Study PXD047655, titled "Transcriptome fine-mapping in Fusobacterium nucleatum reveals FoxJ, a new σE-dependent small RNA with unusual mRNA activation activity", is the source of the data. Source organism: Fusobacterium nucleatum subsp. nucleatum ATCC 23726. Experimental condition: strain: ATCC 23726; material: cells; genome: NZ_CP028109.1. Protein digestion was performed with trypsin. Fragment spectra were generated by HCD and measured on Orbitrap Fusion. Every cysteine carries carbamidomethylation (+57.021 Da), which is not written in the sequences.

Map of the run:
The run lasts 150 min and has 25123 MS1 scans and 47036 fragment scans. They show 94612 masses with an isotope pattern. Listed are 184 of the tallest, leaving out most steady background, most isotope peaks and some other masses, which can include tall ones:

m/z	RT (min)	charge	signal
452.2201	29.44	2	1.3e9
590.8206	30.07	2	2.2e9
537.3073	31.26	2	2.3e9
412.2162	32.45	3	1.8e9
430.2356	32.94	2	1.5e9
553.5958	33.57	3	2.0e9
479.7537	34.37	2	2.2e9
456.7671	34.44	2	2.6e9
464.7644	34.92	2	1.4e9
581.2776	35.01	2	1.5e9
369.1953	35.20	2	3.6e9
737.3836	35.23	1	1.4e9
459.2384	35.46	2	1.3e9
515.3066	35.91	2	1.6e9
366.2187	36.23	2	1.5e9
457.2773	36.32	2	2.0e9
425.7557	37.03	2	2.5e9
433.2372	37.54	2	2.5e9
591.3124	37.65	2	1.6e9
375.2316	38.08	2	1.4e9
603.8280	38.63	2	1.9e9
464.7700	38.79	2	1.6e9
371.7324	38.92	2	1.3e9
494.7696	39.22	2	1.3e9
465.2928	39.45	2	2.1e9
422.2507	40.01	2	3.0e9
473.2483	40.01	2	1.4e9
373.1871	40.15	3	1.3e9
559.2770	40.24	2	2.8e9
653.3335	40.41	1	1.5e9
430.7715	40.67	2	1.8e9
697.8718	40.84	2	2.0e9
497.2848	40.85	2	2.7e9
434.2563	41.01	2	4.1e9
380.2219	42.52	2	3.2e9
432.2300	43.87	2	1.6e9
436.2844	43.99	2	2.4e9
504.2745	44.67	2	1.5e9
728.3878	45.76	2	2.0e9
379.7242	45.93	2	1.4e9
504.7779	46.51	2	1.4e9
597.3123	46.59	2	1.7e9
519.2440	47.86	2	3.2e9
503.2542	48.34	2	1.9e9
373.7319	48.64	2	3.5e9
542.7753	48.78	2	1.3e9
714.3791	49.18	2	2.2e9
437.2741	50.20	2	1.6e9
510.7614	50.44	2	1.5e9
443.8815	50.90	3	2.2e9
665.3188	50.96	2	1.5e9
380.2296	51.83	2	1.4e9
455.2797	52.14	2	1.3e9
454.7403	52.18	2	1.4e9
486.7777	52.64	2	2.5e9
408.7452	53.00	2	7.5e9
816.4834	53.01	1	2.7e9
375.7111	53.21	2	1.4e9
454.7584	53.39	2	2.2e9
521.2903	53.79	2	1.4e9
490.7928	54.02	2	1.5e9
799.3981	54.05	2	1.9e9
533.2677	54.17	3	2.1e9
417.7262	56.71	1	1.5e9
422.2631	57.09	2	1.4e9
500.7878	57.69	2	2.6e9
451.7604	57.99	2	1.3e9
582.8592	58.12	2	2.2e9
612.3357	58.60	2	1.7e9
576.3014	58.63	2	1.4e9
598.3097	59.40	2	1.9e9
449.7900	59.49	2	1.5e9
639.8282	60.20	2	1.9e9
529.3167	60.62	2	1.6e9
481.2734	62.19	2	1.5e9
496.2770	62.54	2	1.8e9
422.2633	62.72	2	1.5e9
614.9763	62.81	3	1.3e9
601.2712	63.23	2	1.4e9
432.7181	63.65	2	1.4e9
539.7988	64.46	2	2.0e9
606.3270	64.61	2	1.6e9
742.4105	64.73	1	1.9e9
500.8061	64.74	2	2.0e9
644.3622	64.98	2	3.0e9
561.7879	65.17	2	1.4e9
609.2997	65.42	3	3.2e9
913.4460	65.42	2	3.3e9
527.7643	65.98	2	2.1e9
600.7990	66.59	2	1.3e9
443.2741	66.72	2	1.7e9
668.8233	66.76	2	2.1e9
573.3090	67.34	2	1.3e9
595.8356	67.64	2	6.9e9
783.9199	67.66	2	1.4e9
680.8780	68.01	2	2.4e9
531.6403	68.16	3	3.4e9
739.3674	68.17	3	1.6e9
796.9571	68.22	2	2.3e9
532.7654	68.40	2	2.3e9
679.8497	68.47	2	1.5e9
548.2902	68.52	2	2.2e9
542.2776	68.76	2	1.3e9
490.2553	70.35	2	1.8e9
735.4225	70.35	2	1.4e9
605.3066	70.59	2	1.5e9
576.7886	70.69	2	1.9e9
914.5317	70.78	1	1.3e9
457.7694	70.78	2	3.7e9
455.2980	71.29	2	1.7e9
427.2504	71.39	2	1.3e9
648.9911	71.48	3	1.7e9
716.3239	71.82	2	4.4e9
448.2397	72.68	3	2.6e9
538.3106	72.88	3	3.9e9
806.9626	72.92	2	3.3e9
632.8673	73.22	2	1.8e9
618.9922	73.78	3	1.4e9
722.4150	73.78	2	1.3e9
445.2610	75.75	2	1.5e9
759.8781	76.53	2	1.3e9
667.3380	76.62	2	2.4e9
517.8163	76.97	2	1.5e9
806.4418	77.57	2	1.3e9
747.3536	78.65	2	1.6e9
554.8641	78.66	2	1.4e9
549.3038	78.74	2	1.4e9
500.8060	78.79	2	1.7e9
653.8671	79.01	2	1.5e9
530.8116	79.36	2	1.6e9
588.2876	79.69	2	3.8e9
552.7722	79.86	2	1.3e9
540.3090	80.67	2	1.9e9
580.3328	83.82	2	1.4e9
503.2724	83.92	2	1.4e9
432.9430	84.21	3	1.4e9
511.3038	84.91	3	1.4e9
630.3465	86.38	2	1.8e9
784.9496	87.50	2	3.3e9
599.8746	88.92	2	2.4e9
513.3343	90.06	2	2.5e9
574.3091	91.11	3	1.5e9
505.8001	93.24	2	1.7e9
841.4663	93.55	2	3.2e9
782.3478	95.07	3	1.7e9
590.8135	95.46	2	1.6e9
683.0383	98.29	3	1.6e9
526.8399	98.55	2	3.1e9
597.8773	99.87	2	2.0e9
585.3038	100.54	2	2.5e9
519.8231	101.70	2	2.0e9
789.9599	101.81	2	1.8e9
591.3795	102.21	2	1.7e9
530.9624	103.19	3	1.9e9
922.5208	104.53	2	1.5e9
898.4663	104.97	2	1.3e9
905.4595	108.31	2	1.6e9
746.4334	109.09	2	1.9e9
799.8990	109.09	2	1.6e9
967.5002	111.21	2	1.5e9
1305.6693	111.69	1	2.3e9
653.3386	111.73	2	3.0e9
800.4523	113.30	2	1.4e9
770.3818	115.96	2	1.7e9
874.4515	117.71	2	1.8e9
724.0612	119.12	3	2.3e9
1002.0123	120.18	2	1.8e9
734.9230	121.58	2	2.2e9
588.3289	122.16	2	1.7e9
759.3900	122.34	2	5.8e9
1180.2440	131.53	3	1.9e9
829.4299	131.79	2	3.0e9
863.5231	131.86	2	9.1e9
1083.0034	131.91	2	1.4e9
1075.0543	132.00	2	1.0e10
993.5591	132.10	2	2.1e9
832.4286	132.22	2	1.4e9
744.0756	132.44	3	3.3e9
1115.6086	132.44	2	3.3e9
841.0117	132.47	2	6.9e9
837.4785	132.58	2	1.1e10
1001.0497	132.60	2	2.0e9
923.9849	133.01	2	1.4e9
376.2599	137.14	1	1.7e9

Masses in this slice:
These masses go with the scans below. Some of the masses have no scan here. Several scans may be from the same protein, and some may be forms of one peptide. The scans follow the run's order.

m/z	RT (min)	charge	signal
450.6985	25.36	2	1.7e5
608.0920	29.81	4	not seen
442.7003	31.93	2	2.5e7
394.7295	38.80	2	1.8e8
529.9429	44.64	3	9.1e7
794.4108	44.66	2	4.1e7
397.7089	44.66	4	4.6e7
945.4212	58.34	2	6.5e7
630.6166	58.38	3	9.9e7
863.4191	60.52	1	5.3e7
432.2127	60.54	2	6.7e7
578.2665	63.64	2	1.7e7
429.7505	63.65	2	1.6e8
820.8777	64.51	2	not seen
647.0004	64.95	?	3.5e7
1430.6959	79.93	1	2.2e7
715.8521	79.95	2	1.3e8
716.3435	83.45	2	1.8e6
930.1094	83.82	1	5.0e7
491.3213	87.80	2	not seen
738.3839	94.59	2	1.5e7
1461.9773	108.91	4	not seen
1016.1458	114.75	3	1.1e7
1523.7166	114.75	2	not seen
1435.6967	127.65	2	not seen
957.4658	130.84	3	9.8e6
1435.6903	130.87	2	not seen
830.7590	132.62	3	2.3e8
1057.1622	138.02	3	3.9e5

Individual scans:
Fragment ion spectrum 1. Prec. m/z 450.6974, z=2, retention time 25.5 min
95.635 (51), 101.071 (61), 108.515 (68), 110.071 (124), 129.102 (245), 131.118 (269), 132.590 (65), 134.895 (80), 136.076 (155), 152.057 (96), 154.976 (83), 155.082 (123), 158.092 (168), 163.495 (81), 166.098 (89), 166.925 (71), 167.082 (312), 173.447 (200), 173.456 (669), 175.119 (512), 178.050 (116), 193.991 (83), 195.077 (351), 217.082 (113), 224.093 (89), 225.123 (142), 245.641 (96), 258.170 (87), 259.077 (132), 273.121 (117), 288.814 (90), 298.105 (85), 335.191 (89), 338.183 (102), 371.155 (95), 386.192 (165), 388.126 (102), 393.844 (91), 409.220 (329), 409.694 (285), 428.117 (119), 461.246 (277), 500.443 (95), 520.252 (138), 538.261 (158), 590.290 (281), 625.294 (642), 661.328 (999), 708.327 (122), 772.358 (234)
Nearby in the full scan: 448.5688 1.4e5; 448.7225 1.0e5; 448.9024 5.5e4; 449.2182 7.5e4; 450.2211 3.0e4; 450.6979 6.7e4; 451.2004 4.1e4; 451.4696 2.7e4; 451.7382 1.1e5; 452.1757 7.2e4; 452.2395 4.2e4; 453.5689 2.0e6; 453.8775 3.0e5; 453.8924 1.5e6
Marked peaks:
175.119 → y1
338.183 → y2
409.220 → y3
538.261 → y4
625.294 → y5
158.092 → y1-17
520.252 → y4-18
708.327 → y6-64
259.077 → b2-17
101.071 → a1
136.076 → immonium Y
Sequence: QM[+15.9949]SEAYR (confidence 99%)

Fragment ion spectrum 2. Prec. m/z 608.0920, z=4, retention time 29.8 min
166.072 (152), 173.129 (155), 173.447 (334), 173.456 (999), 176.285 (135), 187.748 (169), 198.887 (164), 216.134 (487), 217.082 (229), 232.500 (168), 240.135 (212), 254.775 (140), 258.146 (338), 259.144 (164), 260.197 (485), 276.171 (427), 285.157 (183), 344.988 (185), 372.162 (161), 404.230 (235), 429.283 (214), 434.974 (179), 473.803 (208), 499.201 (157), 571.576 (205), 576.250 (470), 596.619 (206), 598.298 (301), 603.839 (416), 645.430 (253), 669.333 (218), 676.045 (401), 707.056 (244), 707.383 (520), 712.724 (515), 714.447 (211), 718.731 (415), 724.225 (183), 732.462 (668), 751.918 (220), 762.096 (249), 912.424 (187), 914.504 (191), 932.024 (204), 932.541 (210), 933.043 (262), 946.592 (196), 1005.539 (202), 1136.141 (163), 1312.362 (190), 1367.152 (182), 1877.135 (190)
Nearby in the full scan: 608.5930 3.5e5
Marked peaks: none
Sequence: unassigned

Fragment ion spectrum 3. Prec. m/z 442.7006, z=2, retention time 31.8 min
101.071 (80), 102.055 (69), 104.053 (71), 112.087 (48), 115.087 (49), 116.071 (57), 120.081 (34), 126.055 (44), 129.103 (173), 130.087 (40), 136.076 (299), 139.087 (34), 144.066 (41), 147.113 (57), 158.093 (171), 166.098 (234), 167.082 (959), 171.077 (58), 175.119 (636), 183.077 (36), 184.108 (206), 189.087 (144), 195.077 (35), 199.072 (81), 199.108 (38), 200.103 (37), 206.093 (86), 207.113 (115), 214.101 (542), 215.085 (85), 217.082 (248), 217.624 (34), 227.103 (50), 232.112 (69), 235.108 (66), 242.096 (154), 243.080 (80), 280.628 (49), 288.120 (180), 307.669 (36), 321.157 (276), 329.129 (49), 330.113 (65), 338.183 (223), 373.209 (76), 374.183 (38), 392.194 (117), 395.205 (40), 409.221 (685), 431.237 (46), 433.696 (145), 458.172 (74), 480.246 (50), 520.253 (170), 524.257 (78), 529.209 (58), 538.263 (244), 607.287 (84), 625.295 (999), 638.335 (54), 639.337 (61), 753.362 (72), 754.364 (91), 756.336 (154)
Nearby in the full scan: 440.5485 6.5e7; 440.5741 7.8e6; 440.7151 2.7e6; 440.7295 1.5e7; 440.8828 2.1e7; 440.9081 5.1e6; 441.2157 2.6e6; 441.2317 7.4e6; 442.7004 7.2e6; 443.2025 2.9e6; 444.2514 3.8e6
Against scan 1, the neutral mass is about 15.99 Da lighter. The peaks in common include scan 1's y1, y2, y3, y4 and y5.
Marked peaks:
175.119 → y1
338.183 → y2
409.221 → y3
538.263 → y4
625.295 → y5
756.336 → y6
158.093 → y1-17
321.157 → y2-17
392.194 → y3-17
520.253 → y4-18
607.287 → y5-18
242.096 → b2-18
243.080 → b2-17
329.129 → b3-18
330.113 → b3-17
458.172 → b4-18
529.209 → b5-18
101.071 → a1
232.112 → a2
433.696 → precursor-18^2+
189.087 → int(SE-28)
199.072 → int(SE-18)
207.113 → int(AY-28)
217.082 → int(SE)
235.108 → int(AY)
288.120 → int(SEA)
102.055 → immonium E
104.053 → immonium M
112.087 → immonium R-17
136.076 → immonium Y
Sequence: QMSEAYR (confidence 99%)

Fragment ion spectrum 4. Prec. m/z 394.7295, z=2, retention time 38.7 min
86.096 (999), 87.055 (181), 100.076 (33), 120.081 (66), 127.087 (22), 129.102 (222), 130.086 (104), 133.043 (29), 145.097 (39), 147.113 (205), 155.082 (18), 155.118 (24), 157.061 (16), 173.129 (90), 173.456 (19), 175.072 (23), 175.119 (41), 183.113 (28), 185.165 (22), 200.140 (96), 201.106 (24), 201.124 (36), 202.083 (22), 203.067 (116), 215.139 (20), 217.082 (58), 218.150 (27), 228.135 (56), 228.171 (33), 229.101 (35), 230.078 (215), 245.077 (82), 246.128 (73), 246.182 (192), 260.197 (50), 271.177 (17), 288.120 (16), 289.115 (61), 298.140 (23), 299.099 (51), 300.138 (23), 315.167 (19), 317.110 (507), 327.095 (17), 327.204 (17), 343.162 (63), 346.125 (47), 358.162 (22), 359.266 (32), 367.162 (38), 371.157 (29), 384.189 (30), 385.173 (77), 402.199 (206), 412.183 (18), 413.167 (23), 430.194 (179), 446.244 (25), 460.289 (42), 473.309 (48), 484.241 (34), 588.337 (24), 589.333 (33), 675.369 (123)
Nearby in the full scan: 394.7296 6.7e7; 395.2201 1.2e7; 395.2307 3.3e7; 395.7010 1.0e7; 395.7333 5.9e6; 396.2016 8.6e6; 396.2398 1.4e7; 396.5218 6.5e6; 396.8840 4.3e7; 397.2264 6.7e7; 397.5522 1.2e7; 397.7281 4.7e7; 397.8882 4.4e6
Marked peaks:
147.113 → y1
246.182 → y2
359.266 → y3
473.309 → y4
588.337 → y5
675.369 → y6
201.124 → b2
430.194 → b4
129.102 → y1-18
130.086 → y1-17
228.171 → y2-18
183.113 → b2-18
298.140 → b3-18
412.183 → b4-18
413.167 → b4-17
173.129 → a2
402.199 → a4
175.072 → int(SD-28)
200.140 → int(NI-28)
202.083 → int(DN-28)
203.067 → int(SD)
228.135 → int(NI)
230.078 → int(DN)
299.099 → int(SDN-18)
317.110 → int(SDN)
327.204 → int(NIV)
343.162 → int(DNI)
86.096 → immonium L/I
87.055 → immonium N
Sequence: ISDNIVK (confidence 99%)

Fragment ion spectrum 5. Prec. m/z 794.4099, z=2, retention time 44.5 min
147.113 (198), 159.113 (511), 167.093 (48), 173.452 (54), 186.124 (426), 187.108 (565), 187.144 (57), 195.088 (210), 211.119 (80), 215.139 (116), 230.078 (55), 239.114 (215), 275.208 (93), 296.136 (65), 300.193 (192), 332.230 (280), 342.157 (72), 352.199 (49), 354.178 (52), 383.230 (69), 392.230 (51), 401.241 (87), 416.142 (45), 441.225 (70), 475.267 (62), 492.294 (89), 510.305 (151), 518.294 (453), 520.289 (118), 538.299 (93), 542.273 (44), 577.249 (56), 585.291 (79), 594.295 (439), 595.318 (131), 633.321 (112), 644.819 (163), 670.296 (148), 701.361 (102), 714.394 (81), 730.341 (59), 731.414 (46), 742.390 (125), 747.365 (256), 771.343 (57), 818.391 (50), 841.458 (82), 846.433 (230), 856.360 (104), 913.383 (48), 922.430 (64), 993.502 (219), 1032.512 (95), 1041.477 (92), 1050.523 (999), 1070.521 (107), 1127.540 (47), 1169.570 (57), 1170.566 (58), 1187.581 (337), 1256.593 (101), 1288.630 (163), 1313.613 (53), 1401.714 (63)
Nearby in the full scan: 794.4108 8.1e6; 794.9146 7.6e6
Marked peaks:
147.113 → y1
275.208 → y2
332.230 → y3
518.294 → y5
633.321 → y6
747.365 → y7
846.433 → y8
993.502 → y9
1050.523 → y10
1187.581 → y11
594.295 → y11^2+
1288.630 → y12
644.819 → y12^2+
1401.714 → y13
701.361 → y13^2+
187.108 → b2
300.193 → b3
401.241 → b4
538.299 → b5
595.318 → b6
742.390 → b7
841.458 → b8
1070.521 → b10
1127.540 → b11
1256.593 → b12
1313.613 → b13
730.341 → y7-17
1032.512 → y10-18
1169.570 → y11-18
1170.566 → y11-17
585.291 → y11-18^2+
383.230 → b4-18
520.289 → b5-18
159.113 → a2
510.305 → a5
714.394 → a7
167.093 → int(HG-28)
186.124 → int(GK)
187.144 → int(LT-28)
195.088 → int(HG)
211.119 → int(TH-28)
215.139 → int(LT)
230.078 → int(ND)
239.114 → int(TH)
296.136 → int(THG)
342.157 → int(HGF)
352.199 → int(LTH)
416.142 → int(NDGE)
441.225 → int(HGFV)
Sequence: SVLTHGFVNDGEGKK (confidence 99%)

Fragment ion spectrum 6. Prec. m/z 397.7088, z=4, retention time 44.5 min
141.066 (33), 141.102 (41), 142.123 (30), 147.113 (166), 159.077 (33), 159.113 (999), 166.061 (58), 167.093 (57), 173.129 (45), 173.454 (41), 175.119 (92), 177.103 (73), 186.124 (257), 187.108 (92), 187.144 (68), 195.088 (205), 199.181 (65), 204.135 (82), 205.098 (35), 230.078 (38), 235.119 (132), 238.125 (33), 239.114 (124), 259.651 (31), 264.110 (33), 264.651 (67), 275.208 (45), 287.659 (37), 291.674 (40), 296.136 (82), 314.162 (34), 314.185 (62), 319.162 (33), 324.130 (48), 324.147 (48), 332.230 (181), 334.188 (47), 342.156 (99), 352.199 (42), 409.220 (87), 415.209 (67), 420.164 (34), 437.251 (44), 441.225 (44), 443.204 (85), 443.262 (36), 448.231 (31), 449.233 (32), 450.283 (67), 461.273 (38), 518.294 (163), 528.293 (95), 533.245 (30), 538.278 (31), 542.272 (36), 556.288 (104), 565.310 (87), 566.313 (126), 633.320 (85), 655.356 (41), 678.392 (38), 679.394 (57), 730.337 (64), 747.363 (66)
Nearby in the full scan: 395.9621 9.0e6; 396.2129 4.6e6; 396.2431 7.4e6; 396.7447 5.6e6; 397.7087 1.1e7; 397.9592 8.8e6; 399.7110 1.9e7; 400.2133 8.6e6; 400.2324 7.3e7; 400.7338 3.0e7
The same neutral mass as scan 5, in a different charge state and at about the same time. Shared peaks include that scan's b2, y1, y2, y3, y5, y6 and y7.
Marked peaks:
147.113 → y1
275.208 → y2
332.230 → y3
461.273 → y4
518.294 → y5
259.651 → y5^2+
633.320 → y6
747.363 → y7
187.108 → b2
443.262 → y4-18
730.337 → y7-17
415.209 → y8-17^2+
159.113 → a2
296.136 → int(THG)
334.188 → int(LTH-18)
342.156 → int(HGF)
352.199 → int(LTH)
409.220 → int(LTHG)
441.225 → int(HGFV)
443.204 → int(THGF)
Sequence: SVLTHGFVNDGEGKK (confidence 99%)

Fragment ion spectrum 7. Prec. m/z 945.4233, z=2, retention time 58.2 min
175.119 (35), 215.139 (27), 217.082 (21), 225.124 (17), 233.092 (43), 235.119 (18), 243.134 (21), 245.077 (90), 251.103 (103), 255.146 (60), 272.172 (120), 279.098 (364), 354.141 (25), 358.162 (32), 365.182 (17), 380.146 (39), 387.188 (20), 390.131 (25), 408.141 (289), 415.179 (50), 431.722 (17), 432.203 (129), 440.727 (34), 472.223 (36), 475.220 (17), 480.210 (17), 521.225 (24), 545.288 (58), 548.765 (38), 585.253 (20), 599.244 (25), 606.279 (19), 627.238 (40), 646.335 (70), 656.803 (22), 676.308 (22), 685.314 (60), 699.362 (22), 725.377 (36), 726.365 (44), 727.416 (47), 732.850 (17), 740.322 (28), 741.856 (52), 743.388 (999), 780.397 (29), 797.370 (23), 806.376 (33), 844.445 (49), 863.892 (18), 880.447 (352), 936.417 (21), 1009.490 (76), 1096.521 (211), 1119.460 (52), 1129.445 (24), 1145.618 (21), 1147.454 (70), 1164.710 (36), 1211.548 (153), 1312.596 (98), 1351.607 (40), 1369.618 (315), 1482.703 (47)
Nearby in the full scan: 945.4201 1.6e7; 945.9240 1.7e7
Marked peaks:
175.119 → y1
272.172 → y2
432.203 → y3
545.288 → y4
646.335 → y5
743.388 → y6
880.447 → y7
1009.490 → y8
1096.521 → y9
548.765 → y9^2+
1211.548 → y10
606.279 → y10^2+
1312.596 → y11
656.803 → y11^2+
1369.618 → y12
685.314 → y12^2+
1482.703 → y13
741.856 → y13^2+
806.376 → y14^2+
863.892 → y15^2+
279.098 → b2
408.141 → b3
521.225 → b4
1147.454 → b10
255.146 → y2-17
415.179 → y3-17
725.377 → y6-18
726.365 → y6-17
1351.607 → y12-18
676.308 → y12-18^2+
732.850 → y13-18^2+
797.370 → y14-18^2+
390.131 → b3-18
1129.445 → b10-18
251.103 → a2
380.146 → a3
1119.460 → a10
936.417 → precursor-18^2+
215.139 → int(TL)
217.082 → int(TD)
225.124 → int(EL-18)
235.119 → int(HP)
243.134 → int(EL)
245.077 → int(DE)
354.141 → int(SEH)
358.162 → int(DEL)
387.188 → int(LGTD)
472.223 → int(PTLC)
Sequence: YDELGTDSEHPTLCPR (confidence 99%)

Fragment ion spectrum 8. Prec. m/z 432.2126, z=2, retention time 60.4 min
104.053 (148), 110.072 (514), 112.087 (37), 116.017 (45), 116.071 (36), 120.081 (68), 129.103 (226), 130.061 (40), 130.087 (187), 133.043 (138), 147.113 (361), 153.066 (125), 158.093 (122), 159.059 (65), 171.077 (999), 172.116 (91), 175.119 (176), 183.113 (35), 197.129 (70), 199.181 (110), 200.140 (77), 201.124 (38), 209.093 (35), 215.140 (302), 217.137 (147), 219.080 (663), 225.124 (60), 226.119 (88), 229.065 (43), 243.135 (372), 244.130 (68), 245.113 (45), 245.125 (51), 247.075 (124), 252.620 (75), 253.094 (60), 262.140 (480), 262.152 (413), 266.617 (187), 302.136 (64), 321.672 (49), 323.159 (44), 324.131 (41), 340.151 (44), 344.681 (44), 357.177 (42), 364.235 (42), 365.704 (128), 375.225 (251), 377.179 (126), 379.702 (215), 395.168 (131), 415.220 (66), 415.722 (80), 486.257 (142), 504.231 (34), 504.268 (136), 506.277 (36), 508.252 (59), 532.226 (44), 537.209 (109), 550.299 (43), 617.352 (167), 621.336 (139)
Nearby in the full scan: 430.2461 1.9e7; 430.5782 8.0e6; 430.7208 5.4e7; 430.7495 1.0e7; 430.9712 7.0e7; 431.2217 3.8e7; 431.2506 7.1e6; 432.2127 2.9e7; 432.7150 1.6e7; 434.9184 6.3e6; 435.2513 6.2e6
Marked peaks:
147.113 → y1
262.140 → y2
375.225 → y3
504.268 → y4
617.352 → y5
247.075 → b2
129.103 → y1-18
130.087 → y1-17
244.130 → y2-18
245.113 → y2-17
486.257 → y4-18
229.065 → b2-18
219.080 → a2
104.053 → immonium M
Sequence: DMLEIDK (confidence 99%)
Likely also present: ILHDAAHAIGAICDSR, 4+, precursor 430.72. Ions: y1 175.119, y2 262.152, b3 364.235, y3 377.179, y4 537.209, b5 550.299, b6 621.336

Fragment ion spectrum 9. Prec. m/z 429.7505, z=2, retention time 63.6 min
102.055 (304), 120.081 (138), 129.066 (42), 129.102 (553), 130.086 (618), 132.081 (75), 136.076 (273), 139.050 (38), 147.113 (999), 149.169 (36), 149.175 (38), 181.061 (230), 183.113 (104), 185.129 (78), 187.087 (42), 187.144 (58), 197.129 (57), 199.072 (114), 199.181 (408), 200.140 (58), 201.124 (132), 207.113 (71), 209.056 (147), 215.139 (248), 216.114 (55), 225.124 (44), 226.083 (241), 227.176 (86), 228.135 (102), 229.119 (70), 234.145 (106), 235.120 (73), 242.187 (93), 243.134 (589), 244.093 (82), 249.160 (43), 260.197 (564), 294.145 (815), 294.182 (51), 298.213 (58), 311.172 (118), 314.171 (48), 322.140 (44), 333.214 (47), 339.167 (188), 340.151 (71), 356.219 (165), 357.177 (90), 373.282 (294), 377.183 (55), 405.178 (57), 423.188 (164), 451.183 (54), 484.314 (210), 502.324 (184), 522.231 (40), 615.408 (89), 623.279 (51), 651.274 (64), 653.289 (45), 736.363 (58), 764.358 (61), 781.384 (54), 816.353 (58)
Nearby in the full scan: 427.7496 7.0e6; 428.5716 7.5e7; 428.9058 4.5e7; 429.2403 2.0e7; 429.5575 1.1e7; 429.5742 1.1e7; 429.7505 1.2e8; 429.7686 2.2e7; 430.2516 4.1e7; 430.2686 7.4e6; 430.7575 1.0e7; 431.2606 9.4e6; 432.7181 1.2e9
Marked peaks:
147.113 → y1
260.197 → y2
373.282 → y3
502.324 → y4
615.408 → y5
244.093 → b2
357.177 → b3
129.102 → y1-18
130.086 → y1-17
242.187 → y2-18
484.314 → y4-18
226.083 → b2-18
339.167 → b3-18
340.151 → b3-17
102.055 → a1
199.181 → int(LL-28)
200.140 → int(NL-28)
215.139 → int(LE-28)
225.124 → int(LE-18)
227.176 → int(LL)
228.135 → int(NL)
243.134 → int(LE)
356.219 → int(LEL)
Sequence: ENLELLK (confidence 45%); or ENIELLK (confidence 45%)
These differ only by I and L, which have the same mass.

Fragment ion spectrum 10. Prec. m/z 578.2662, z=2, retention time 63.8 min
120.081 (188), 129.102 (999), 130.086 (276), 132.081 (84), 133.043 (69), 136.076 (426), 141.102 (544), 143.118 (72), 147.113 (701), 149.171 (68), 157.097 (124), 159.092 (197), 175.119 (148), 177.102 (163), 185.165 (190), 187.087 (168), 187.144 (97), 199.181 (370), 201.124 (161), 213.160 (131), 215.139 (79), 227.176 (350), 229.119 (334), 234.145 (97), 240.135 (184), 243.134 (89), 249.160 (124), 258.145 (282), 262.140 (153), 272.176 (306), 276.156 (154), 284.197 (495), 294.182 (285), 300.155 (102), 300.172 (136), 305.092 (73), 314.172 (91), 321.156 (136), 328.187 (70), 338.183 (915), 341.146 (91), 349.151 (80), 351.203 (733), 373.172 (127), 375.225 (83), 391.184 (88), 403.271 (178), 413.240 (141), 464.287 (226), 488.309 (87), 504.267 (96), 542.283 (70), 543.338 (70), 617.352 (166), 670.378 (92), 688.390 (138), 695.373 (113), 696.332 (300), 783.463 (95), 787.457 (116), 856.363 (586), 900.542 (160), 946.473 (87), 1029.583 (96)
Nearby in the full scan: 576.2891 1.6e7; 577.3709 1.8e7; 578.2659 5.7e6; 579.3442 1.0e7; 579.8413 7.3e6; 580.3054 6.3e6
Marked peaks:
175.119 → y1
338.183 → y2
696.332 → y6
856.363 → y7
300.172 → b2
321.156 → y2-17
272.176 → a2
305.092 → int(CGS)
133.043 → immonium C(cam)
136.076 → immonium Y
159.092 → immonium W
Sequence: LWCGSVDYR (confidence 99%)

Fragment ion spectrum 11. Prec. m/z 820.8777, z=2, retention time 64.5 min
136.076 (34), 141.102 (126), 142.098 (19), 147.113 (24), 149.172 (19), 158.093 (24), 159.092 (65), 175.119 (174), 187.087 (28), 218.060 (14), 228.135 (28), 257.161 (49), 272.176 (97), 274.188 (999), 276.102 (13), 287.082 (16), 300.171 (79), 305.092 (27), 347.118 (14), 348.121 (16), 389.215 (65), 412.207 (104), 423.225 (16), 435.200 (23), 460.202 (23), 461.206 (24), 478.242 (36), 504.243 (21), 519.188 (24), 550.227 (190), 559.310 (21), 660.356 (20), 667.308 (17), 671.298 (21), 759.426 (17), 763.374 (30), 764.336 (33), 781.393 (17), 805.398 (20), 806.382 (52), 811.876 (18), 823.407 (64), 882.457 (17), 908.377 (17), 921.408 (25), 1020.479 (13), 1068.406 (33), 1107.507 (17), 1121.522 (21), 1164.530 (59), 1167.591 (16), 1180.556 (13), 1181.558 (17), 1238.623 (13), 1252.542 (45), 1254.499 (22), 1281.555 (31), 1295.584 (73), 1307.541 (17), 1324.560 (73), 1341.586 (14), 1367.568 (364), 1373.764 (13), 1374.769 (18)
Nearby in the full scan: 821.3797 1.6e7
Against scan 10, this peptide measures about 485.22 Da heavier. The peaks in common include scan 10's b2 and y1. Shifted by that mass: scan 10's y2 to 823.407 (y6 here), y6 to 1181.558 (y10 here), y7 to 1341.586 (y11 here).
Marked peaks:
175.119 → y1
274.188 → y2
389.215 → y3
504.243 → y4
823.407 → y6
412.207 → y6^2+
1181.558 → y10
1341.586 → y11
671.298 → y11^2+
764.336 → y12^2+
300.171 → b2
460.202 → b3
1252.542 → b10
1367.568 → b11
158.093 → y1-17
257.161 → y2-17
805.398 → y6-18
806.382 → y6-17
921.408 → y7-17
461.206 → y7-17^2+
1020.479 → y8-17
1107.507 → y9-17
1164.530 → y10-17
1324.560 → y11-17
272.176 → a2
811.876 → precursor-18^2+
218.060 → int(CG)
287.082 → int(CGS-18)
305.092 → int(CGS)
347.118 → int(WC)
435.200 → int(DYR)
550.227 → int(DYRD)
136.076 → immonium Y
159.092 → immonium W
Sequence: LWCGSVDYRDDVR (confidence 99%)

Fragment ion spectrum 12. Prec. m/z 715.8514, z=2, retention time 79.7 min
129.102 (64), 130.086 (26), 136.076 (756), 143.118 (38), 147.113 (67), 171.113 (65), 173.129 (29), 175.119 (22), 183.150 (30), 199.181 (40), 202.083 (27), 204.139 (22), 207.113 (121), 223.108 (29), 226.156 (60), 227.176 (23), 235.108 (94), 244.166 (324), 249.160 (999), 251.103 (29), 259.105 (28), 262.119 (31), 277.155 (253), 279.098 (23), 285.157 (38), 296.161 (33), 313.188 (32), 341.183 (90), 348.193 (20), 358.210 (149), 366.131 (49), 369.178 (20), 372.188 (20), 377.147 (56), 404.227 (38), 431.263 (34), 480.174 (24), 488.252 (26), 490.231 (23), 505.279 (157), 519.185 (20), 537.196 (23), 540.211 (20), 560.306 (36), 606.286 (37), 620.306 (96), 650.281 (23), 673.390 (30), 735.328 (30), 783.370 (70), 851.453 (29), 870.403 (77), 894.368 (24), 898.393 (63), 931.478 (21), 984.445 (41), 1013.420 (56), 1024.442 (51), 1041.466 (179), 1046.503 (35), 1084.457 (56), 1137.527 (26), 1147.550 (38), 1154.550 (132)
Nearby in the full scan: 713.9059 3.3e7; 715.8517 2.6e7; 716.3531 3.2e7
Marked peaks:
147.113 → y1
244.166 → y2
358.210 → y3
505.279 → y4
620.306 → y5
783.370 → y6
870.403 → y7
984.445 → y8
1041.466 → y9
1154.550 → y10
277.155 → b2
129.102 → y1-18
130.086 → y1-17
226.156 → y2-18
341.183 → y3-17
488.252 → y4-17
1024.442 → y9-17
1137.527 → y10-17
249.160 → a2
143.118 → int(LG-28)
171.113 → int(LG)
199.181 → int(IL-28)
202.083 → int(NS)
223.108 → int(SY-28)
227.176 → int(IL)
251.103 → int(SY)
259.105 → int(GNS)
262.119 → int(FN)
279.098 → int(YD)
285.157 → int(LGN)
366.131 → int(SYD)
372.188 → int(LGNS)
377.147 → int(DFN)
480.174 → int(NSYD)
540.211 → int(YDFN)
136.076 → immonium Y
Sequence: YILGNSYDFNPK (confidence 99%)

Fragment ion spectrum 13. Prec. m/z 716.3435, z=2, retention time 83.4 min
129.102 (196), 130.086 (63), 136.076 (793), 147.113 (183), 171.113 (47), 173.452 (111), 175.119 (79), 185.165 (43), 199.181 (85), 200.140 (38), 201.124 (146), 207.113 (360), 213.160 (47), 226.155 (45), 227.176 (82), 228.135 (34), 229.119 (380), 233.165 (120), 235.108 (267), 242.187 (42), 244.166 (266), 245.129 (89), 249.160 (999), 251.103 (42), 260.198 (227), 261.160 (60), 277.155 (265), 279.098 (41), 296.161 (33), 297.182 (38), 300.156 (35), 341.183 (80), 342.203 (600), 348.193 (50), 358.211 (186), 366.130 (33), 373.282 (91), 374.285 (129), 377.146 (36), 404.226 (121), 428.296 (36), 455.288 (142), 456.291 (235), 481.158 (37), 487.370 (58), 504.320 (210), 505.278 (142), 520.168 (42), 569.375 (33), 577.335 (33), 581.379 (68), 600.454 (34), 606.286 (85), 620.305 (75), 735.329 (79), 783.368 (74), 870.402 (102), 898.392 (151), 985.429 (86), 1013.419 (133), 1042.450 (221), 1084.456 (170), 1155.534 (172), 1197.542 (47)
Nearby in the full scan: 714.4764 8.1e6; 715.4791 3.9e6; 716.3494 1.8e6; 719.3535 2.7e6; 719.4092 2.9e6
Relative to scan 12, this peptide measures about 0.98 Da heavier. The peaks in common include scan 12's b2, y1, y2, y3, y4, y5, y6 and y7. Moved by the same mass: that scan's y8 to 985.429, y9 to 1042.450, y10 to 1155.534.
Marked peaks:
147.113 → y1
244.166 → y2
358.211 → y3
505.278 → y4
620.305 → y5
783.368 → y6
870.402 → y7
985.429 → y8
1042.450 → y9
1155.534 → y10
277.155 → b2
129.102 → y1-18
130.086 → y1-17
226.155 → y2-18
341.183 → y3-17
249.160 → a2
171.113 → int(LG)
199.181 → int(IL-28)
227.176 → int(IL)
251.103 → int(SY)
279.098 → int(YD)
366.130 → int(N[+0.9840]SY)
377.146 → int(DFN)
481.158 → int(N[+0.9840]SYD)
136.076 → immonium Y
Sequence: YILGN[+0.9840]SYDFNPK (confidence 99%)

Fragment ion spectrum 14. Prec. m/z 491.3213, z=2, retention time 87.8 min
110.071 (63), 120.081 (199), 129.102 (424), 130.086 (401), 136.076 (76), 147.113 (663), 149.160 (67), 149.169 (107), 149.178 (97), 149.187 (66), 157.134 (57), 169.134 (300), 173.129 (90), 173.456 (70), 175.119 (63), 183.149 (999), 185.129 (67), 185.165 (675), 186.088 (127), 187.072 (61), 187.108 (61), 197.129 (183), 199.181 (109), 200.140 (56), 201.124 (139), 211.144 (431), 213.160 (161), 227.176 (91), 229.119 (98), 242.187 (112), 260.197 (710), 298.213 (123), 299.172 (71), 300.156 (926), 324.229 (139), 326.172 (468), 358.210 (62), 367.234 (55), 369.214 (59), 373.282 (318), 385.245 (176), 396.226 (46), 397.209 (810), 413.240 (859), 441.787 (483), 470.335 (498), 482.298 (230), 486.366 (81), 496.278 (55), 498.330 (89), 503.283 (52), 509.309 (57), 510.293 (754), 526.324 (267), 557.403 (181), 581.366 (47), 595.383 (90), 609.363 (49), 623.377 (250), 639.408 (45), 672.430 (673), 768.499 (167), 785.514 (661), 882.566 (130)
Marked peaks:
147.113 → y1
260.197 → y2
373.282 → y3
486.366 → y4
557.403 → y5
672.430 → y6
785.514 → y7
882.566 → y8
441.787 → y8^2+
197.129 → b2
496.278 → b5
609.363 → b6
129.102 → y1-18
130.086 → y1-17
242.187 → y2-18
169.134 → a2
581.366 → a6
298.213 → int(AII)
300.156 → int(LDA)
326.172 → int(PLD)
397.209 → int(PLDA)
413.240 → int(LDAI)
510.293 → int(PLDAI)
623.377 → int(PLDAII)
Sequence: VPLDAIIIK (confidence 99%)

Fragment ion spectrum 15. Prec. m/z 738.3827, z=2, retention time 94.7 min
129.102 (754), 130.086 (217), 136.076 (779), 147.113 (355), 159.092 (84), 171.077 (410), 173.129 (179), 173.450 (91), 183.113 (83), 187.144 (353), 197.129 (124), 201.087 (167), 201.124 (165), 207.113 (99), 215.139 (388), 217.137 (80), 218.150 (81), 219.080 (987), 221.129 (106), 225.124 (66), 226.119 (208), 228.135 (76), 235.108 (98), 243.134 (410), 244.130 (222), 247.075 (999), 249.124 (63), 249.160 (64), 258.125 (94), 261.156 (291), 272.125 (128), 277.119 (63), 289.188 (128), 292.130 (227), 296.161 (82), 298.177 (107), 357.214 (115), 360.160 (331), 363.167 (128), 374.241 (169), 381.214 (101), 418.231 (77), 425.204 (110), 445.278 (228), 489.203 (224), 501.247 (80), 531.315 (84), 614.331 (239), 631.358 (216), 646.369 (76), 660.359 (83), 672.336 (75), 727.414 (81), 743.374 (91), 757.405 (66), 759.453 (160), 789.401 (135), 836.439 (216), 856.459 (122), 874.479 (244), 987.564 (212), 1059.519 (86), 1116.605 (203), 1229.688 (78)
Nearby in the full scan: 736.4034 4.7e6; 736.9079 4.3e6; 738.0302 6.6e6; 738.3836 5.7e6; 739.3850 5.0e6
Compared with scan 8, this peptide measures about 612.34 Da heavier. Recurring here: scan 8's b2 and y1. Shifted by that mass: that scan's y2 to 874.479 (y7 here), y3 to 987.564 (y8 here), y4 to 1116.605 (y9 here), y5 to 1229.688 (y10 here).
Marked peaks:
147.113 → y1
261.156 → y2
374.241 → y3
445.278 → y4
631.358 → y5
759.453 → y6
874.479 → y7
987.564 → y8
1116.605 → y9
1229.688 → y10
247.075 → b2
360.160 → b3
489.203 → b4
129.102 → y1-18
130.086 → y1-17
244.130 → y2-17
357.214 → y3-17
614.331 → y5-17
219.080 → a2
215.139 → int(LE-28)
225.124 → int(LE-18)
228.135 → int(LN)
243.134 → int(LE)
258.125 → int(WA)
501.247 → int(DKWA)
159.092 → immonium W
Sequence: DMLEIDKWALNK (confidence 99%)
Likely also present: GAYAIYKDSGFTFEELEAAK, 3+, precursor 737.36. Ions: y2 218.150, y3 289.188, b3 292.130, b4 363.167, y4 418.231, y5 531.315, y6 660.359, y7 789.401

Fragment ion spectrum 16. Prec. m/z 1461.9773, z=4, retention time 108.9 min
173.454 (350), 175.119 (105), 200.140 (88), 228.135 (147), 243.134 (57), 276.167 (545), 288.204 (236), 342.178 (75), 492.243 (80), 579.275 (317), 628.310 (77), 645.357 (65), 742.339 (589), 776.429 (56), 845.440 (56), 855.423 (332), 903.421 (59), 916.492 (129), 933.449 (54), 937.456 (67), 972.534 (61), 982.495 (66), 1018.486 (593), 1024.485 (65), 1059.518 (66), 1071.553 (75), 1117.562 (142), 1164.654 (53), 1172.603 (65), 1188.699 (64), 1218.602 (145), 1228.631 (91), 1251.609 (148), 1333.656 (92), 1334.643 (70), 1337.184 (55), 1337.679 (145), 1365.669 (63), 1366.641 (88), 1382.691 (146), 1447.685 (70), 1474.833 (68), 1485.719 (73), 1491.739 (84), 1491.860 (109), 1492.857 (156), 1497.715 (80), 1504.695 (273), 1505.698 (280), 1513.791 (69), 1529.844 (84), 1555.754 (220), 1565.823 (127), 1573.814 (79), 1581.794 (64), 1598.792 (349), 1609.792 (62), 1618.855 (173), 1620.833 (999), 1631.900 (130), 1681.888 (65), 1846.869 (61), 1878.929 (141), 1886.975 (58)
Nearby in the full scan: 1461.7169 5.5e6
Marked peaks: none
Sequence: no reliable match

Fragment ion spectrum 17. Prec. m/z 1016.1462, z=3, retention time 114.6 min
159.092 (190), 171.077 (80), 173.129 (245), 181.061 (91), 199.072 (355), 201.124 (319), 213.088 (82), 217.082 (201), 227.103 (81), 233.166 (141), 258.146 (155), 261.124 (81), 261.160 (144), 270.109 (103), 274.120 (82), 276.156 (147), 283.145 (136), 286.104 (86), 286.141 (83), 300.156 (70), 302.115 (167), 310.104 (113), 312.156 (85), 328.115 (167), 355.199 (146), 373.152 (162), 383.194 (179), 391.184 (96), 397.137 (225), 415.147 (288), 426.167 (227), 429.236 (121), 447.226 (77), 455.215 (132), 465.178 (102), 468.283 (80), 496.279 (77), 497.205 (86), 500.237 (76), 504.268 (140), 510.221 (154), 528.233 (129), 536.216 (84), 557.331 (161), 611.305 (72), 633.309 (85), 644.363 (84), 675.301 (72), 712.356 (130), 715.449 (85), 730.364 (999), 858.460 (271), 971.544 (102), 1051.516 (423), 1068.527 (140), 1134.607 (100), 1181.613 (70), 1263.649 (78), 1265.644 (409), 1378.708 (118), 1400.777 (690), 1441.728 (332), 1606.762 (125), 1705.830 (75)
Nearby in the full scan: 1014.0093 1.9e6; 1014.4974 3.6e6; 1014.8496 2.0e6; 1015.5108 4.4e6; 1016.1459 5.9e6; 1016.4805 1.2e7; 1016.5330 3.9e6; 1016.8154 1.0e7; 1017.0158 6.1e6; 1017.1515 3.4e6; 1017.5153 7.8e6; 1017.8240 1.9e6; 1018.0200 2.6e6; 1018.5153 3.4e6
Marked peaks:
276.156 → y2
391.184 → y3
504.268 → y4
633.309 → y5
730.364 → y6
858.460 → y7
971.544 → y8
1134.607 → y9
1263.649 → y10
1606.762 → y13
1705.830 → y14
217.082 → b2
258.146 → y2-18
712.356 → y6-18
199.072 → b2-18
328.115 → b3-18
415.147 → b4-18
528.233 → b5-18
675.301 → b6-18
300.156 → int(LAD)
355.199 → int(KPE)
373.152 → int(ADW)
447.226 → int(FLAD)
455.215 → int(PELD)
465.178 → int(DWY)
468.283 → int(LKPE)
536.216 → int(ADWY)
159.092 → immonium W
Sequence: ESESIFLADWYVNNDEYLKPELDEK (confidence 99%)

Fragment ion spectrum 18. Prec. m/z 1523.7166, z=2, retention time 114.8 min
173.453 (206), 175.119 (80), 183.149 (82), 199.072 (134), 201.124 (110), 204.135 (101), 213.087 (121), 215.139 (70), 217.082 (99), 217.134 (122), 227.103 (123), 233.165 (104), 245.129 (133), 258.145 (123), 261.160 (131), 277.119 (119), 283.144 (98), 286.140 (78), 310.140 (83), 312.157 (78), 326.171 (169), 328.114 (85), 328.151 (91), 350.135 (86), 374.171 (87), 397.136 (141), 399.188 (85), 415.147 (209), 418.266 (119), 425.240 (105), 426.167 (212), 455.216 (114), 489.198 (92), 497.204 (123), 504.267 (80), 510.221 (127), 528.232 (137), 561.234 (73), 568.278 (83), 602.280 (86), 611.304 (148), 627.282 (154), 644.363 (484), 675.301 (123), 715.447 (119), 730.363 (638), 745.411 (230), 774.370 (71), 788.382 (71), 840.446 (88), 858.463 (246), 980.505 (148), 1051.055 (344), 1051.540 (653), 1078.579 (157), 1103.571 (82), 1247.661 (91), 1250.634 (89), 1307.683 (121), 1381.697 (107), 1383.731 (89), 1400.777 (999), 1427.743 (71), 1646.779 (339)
The same neutral mass as scan 17, at another charge and at about the same time. Shared peaks include scan 17's b2, y4, y6 and y7.
Marked peaks:
504.267 → y4
730.363 → y6
858.463 → y7
217.082 → b2
258.145 → y2-18
840.446 → y7-18
199.072 → b2-18
328.114 → b3-18
415.147 → b4-18
528.232 → b5-18
675.301 → b6-18
788.382 → b7-18
455.216 → int(PELD)
Sequence: ESESIFLADWYVNNDEYLKPELDEK (confidence 60%)

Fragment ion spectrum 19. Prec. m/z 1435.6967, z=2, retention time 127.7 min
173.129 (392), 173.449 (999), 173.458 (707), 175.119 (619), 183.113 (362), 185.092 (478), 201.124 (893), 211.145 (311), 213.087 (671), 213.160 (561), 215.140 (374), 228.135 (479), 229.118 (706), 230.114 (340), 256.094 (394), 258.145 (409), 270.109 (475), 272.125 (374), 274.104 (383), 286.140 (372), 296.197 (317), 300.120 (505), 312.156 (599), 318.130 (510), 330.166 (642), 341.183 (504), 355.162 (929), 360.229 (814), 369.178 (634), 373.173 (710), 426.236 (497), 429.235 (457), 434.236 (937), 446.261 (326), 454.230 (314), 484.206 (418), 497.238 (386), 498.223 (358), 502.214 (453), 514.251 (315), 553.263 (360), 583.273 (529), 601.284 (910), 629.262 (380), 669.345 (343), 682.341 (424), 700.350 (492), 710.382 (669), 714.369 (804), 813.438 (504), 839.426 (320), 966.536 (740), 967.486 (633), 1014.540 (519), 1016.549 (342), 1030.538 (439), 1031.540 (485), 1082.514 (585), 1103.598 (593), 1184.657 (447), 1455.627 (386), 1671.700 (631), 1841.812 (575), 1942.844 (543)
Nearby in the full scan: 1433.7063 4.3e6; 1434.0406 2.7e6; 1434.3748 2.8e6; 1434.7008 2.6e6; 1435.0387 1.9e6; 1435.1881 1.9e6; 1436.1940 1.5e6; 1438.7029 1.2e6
Marked peaks:
213.160 → b2
360.229 → b3
1016.549 → b9
258.145 → y2-18
700.350 → y6-18
Sequence: IVFIVSDLEVVDSADGNYTDAEEIEK (confidence 60%)

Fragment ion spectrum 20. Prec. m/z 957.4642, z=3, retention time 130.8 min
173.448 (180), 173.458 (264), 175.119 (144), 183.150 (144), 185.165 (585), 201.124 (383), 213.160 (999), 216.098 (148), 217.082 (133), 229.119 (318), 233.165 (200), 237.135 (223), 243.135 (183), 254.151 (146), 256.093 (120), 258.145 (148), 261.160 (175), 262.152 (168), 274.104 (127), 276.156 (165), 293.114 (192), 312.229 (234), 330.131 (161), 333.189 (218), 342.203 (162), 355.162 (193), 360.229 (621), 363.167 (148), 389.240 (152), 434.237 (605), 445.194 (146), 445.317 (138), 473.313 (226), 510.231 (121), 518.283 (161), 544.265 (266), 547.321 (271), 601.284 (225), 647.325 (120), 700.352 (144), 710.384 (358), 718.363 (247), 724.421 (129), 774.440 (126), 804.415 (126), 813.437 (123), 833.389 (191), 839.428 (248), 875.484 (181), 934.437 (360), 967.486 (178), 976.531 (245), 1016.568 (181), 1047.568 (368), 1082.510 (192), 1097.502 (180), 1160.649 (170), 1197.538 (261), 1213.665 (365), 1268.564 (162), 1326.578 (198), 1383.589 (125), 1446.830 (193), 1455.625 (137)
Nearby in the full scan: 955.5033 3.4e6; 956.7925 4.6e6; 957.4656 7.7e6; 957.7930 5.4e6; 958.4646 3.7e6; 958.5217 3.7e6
Marked peaks:
276.156 → y2
389.240 → y3
518.283 → y4
647.325 → y5
718.363 → y6
833.389 → y7
934.437 → y8
1097.502 → y9
1268.564 → y11
1383.589 → y12
213.160 → b2
360.229 → b3
473.313 → b4
774.440 → b7
1016.568 → b9
258.145 → y2-18
700.352 → y6-18
185.165 → a2
445.317 → a4
256.093 → int(DSA-18)
274.104 → int(DSA)
330.131 → int(AEE)
342.203 → int(LEV)
445.194 → int(SDLE)
Sequence: IVFIVSDLEVVDSADGNYTDAEEIEK (confidence 99%)
Likely also present: VGDTVEVLITGLSEEEDDQEYITASR, 3+, precursor 956.79. Ions: y1 175.119, y2 262.152, y3 333.189, y4 434.237, y5 547.321, b6 601.284, y6 710.384, b8 813.437, y7 839.428, y8 967.486, y9 1082.510, y10 1197.538, y11 1326.578, y12 1455.625

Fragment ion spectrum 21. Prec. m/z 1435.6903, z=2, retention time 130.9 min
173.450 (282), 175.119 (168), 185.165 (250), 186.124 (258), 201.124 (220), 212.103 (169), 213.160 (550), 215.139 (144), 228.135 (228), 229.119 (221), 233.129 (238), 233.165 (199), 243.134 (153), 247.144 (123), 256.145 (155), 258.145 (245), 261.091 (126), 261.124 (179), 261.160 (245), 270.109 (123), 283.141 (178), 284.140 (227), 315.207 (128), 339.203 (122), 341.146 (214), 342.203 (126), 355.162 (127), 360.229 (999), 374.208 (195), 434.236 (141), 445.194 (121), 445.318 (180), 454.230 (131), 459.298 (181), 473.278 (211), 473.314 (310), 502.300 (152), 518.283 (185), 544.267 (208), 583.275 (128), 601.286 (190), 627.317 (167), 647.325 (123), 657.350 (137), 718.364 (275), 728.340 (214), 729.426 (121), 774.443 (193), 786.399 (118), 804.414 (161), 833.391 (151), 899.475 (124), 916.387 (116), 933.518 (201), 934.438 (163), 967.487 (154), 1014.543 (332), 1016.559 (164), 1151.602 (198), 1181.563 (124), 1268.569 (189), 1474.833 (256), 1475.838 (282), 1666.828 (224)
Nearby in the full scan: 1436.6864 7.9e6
Same neutral mass as scan 20, in a different charge state and at about the same time. Recurring here: that scan's b7, b9, y4, y5, y6, y7, y8 and y11.
Marked peaks:
518.283 → y4
647.325 → y5
718.364 → y6
833.391 → y7
934.438 → y8
1268.569 → y11
213.160 → b2
360.229 → b3
473.314 → b4
774.443 → b7
1016.559 → b9
258.145 → y2-18
185.165 → a2
445.318 → a4
342.203 → int(LEV)
445.194 → int(SDLE)
459.298 → int(VFIV)
Sequence: IVFIVSDLEVVDSADGNYTDAEEIEK (confidence 90%)

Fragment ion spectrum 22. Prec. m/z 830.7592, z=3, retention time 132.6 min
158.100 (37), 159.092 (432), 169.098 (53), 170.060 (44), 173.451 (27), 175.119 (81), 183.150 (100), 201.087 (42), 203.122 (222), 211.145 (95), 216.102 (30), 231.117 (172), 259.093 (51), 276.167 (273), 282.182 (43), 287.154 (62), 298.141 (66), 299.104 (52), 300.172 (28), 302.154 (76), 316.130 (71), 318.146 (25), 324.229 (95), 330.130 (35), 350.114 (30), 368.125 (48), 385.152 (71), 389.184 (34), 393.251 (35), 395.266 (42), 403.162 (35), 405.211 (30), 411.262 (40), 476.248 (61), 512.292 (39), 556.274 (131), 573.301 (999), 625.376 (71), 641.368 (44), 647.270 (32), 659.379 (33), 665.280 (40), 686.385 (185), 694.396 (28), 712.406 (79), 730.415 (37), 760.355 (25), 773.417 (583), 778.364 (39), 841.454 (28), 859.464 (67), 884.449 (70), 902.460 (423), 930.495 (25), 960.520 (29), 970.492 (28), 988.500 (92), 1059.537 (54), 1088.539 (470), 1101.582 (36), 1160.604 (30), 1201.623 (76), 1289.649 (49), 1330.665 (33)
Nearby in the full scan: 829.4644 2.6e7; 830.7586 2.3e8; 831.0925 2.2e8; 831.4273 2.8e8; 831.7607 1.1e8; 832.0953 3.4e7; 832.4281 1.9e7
Marked peaks:
175.119 → y1
276.167 → y2
405.211 → y3
476.248 → y4
573.301 → y5
287.154 → y5^2+
686.385 → y6
773.417 → y7
902.460 → y8
1088.539 → y9
1201.623 → y10
1330.665 → y11
231.117 → b2
302.154 → b3
512.292 → b5
625.376 → b6
712.406 → b7
960.520 → b9
1160.604 → b11
1289.649 → b12
556.274 → y5-17
884.449 → y8-18
694.396 → b7-18
203.122 → a2
169.098 → int(AP)
183.150 → int(PI-28)
201.087 → int(AE)
211.145 → int(PI)
259.093 → int(EE)
282.182 → int(API)
298.141 → int(PAE)
300.172 → int(IW)
316.130 → int(WE)
324.229 → int(PIL)
330.130 → int(AEE)
385.152 → int(WES-18)
395.266 → int(APIL)
403.162 → int(WES)
411.262 → int(PILS)
659.379 → int(PILSFT)
159.092 → immonium W
Sequence: MVAPILSFTAEEIWESLPAETR (confidence 50%); or MVAPILSFTAEEIWESIPAETR (confidence 50%)
These differ only by I and L, which have the same mass.

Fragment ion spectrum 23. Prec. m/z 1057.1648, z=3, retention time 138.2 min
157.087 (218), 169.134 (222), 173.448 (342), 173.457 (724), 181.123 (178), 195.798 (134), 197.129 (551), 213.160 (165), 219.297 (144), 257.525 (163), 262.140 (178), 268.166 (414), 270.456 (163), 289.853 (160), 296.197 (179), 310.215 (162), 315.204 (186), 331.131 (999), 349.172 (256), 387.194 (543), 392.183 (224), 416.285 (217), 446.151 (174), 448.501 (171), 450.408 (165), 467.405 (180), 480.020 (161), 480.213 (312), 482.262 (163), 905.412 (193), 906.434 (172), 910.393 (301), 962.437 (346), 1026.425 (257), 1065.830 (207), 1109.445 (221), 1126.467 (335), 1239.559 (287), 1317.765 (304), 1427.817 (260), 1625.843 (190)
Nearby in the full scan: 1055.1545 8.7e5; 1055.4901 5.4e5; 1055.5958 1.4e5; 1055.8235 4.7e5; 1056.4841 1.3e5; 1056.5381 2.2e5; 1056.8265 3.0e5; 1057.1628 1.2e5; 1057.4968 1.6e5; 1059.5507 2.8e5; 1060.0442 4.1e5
Marked peaks: none
Sequence: not identified

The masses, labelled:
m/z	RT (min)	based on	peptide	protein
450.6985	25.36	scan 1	QM[+15.9949]SEAYR	ileS
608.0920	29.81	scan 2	unknown	-
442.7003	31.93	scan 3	QMSEAYR	ileS
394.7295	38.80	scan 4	ISDNIVK	ileS
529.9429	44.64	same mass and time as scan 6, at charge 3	SVLTHGFVNDGEGKK	ileS
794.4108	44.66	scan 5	SVLTHGFVNDGEGKK	ileS
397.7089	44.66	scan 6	SVLTHGFVNDGEGKK	ileS
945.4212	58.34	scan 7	YDELGTDSEHPTLCPR	ileS
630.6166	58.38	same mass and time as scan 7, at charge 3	YDELGTDSEHPTLCPR	ileS
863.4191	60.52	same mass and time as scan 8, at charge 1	DMLEIDK	ileS
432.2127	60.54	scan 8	DMLEIDK	ileS
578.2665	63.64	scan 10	LWCGSVDYR	ileS
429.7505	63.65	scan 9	ENLELLK (I or L uncertain)	ileS
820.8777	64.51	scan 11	LWCGSVDYRDDVR	ileS
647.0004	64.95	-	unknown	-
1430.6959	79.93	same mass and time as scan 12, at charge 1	YILGNSYDFNPK	ileS
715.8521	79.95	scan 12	YILGNSYDFNPK	ileS
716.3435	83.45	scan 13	YILGN[+0.9840]SYDFNPK	ileS
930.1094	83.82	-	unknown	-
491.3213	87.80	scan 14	VPLDAIIIK	cadA
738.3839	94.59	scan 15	DMLEIDKWALNK	ileS
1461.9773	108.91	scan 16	unknown	-
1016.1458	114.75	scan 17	ESESIFLADWYVNNDEYLKPELDEK	ileS
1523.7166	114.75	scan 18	ESESIFLADWYVNNDEYLKPELDEK (uncertain)	ileS, if the peptide is right
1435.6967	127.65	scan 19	IVFIVSDLEVVDSADGNYTDAEEIEK (uncertain)	ileS, if the peptide is right
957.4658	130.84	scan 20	IVFIVSDLEVVDSADGNYTDAEEIEK	ileS
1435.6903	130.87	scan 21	IVFIVSDLEVVDSADGNYTDAEEIEK	ileS
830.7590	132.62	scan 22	MVAPILSFTAEEIWESLPAETR (I or L uncertain)	ileS
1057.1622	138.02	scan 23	unknown	-

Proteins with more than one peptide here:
- Scans 1, 3, 4, 5, 6, 7, 8, 9, 10, 11, 12, 13, 15, 17, 20, 21 and 22: 13 peptides of Isoleucine--tRNA ligase (ileS, Q8RH47). These scans cover residues 592-606, 631-657, 665-676, 684-695, 766-812, 861-893 and 912-927 of its 933 residues. Scans 18 and 19 may belong here too.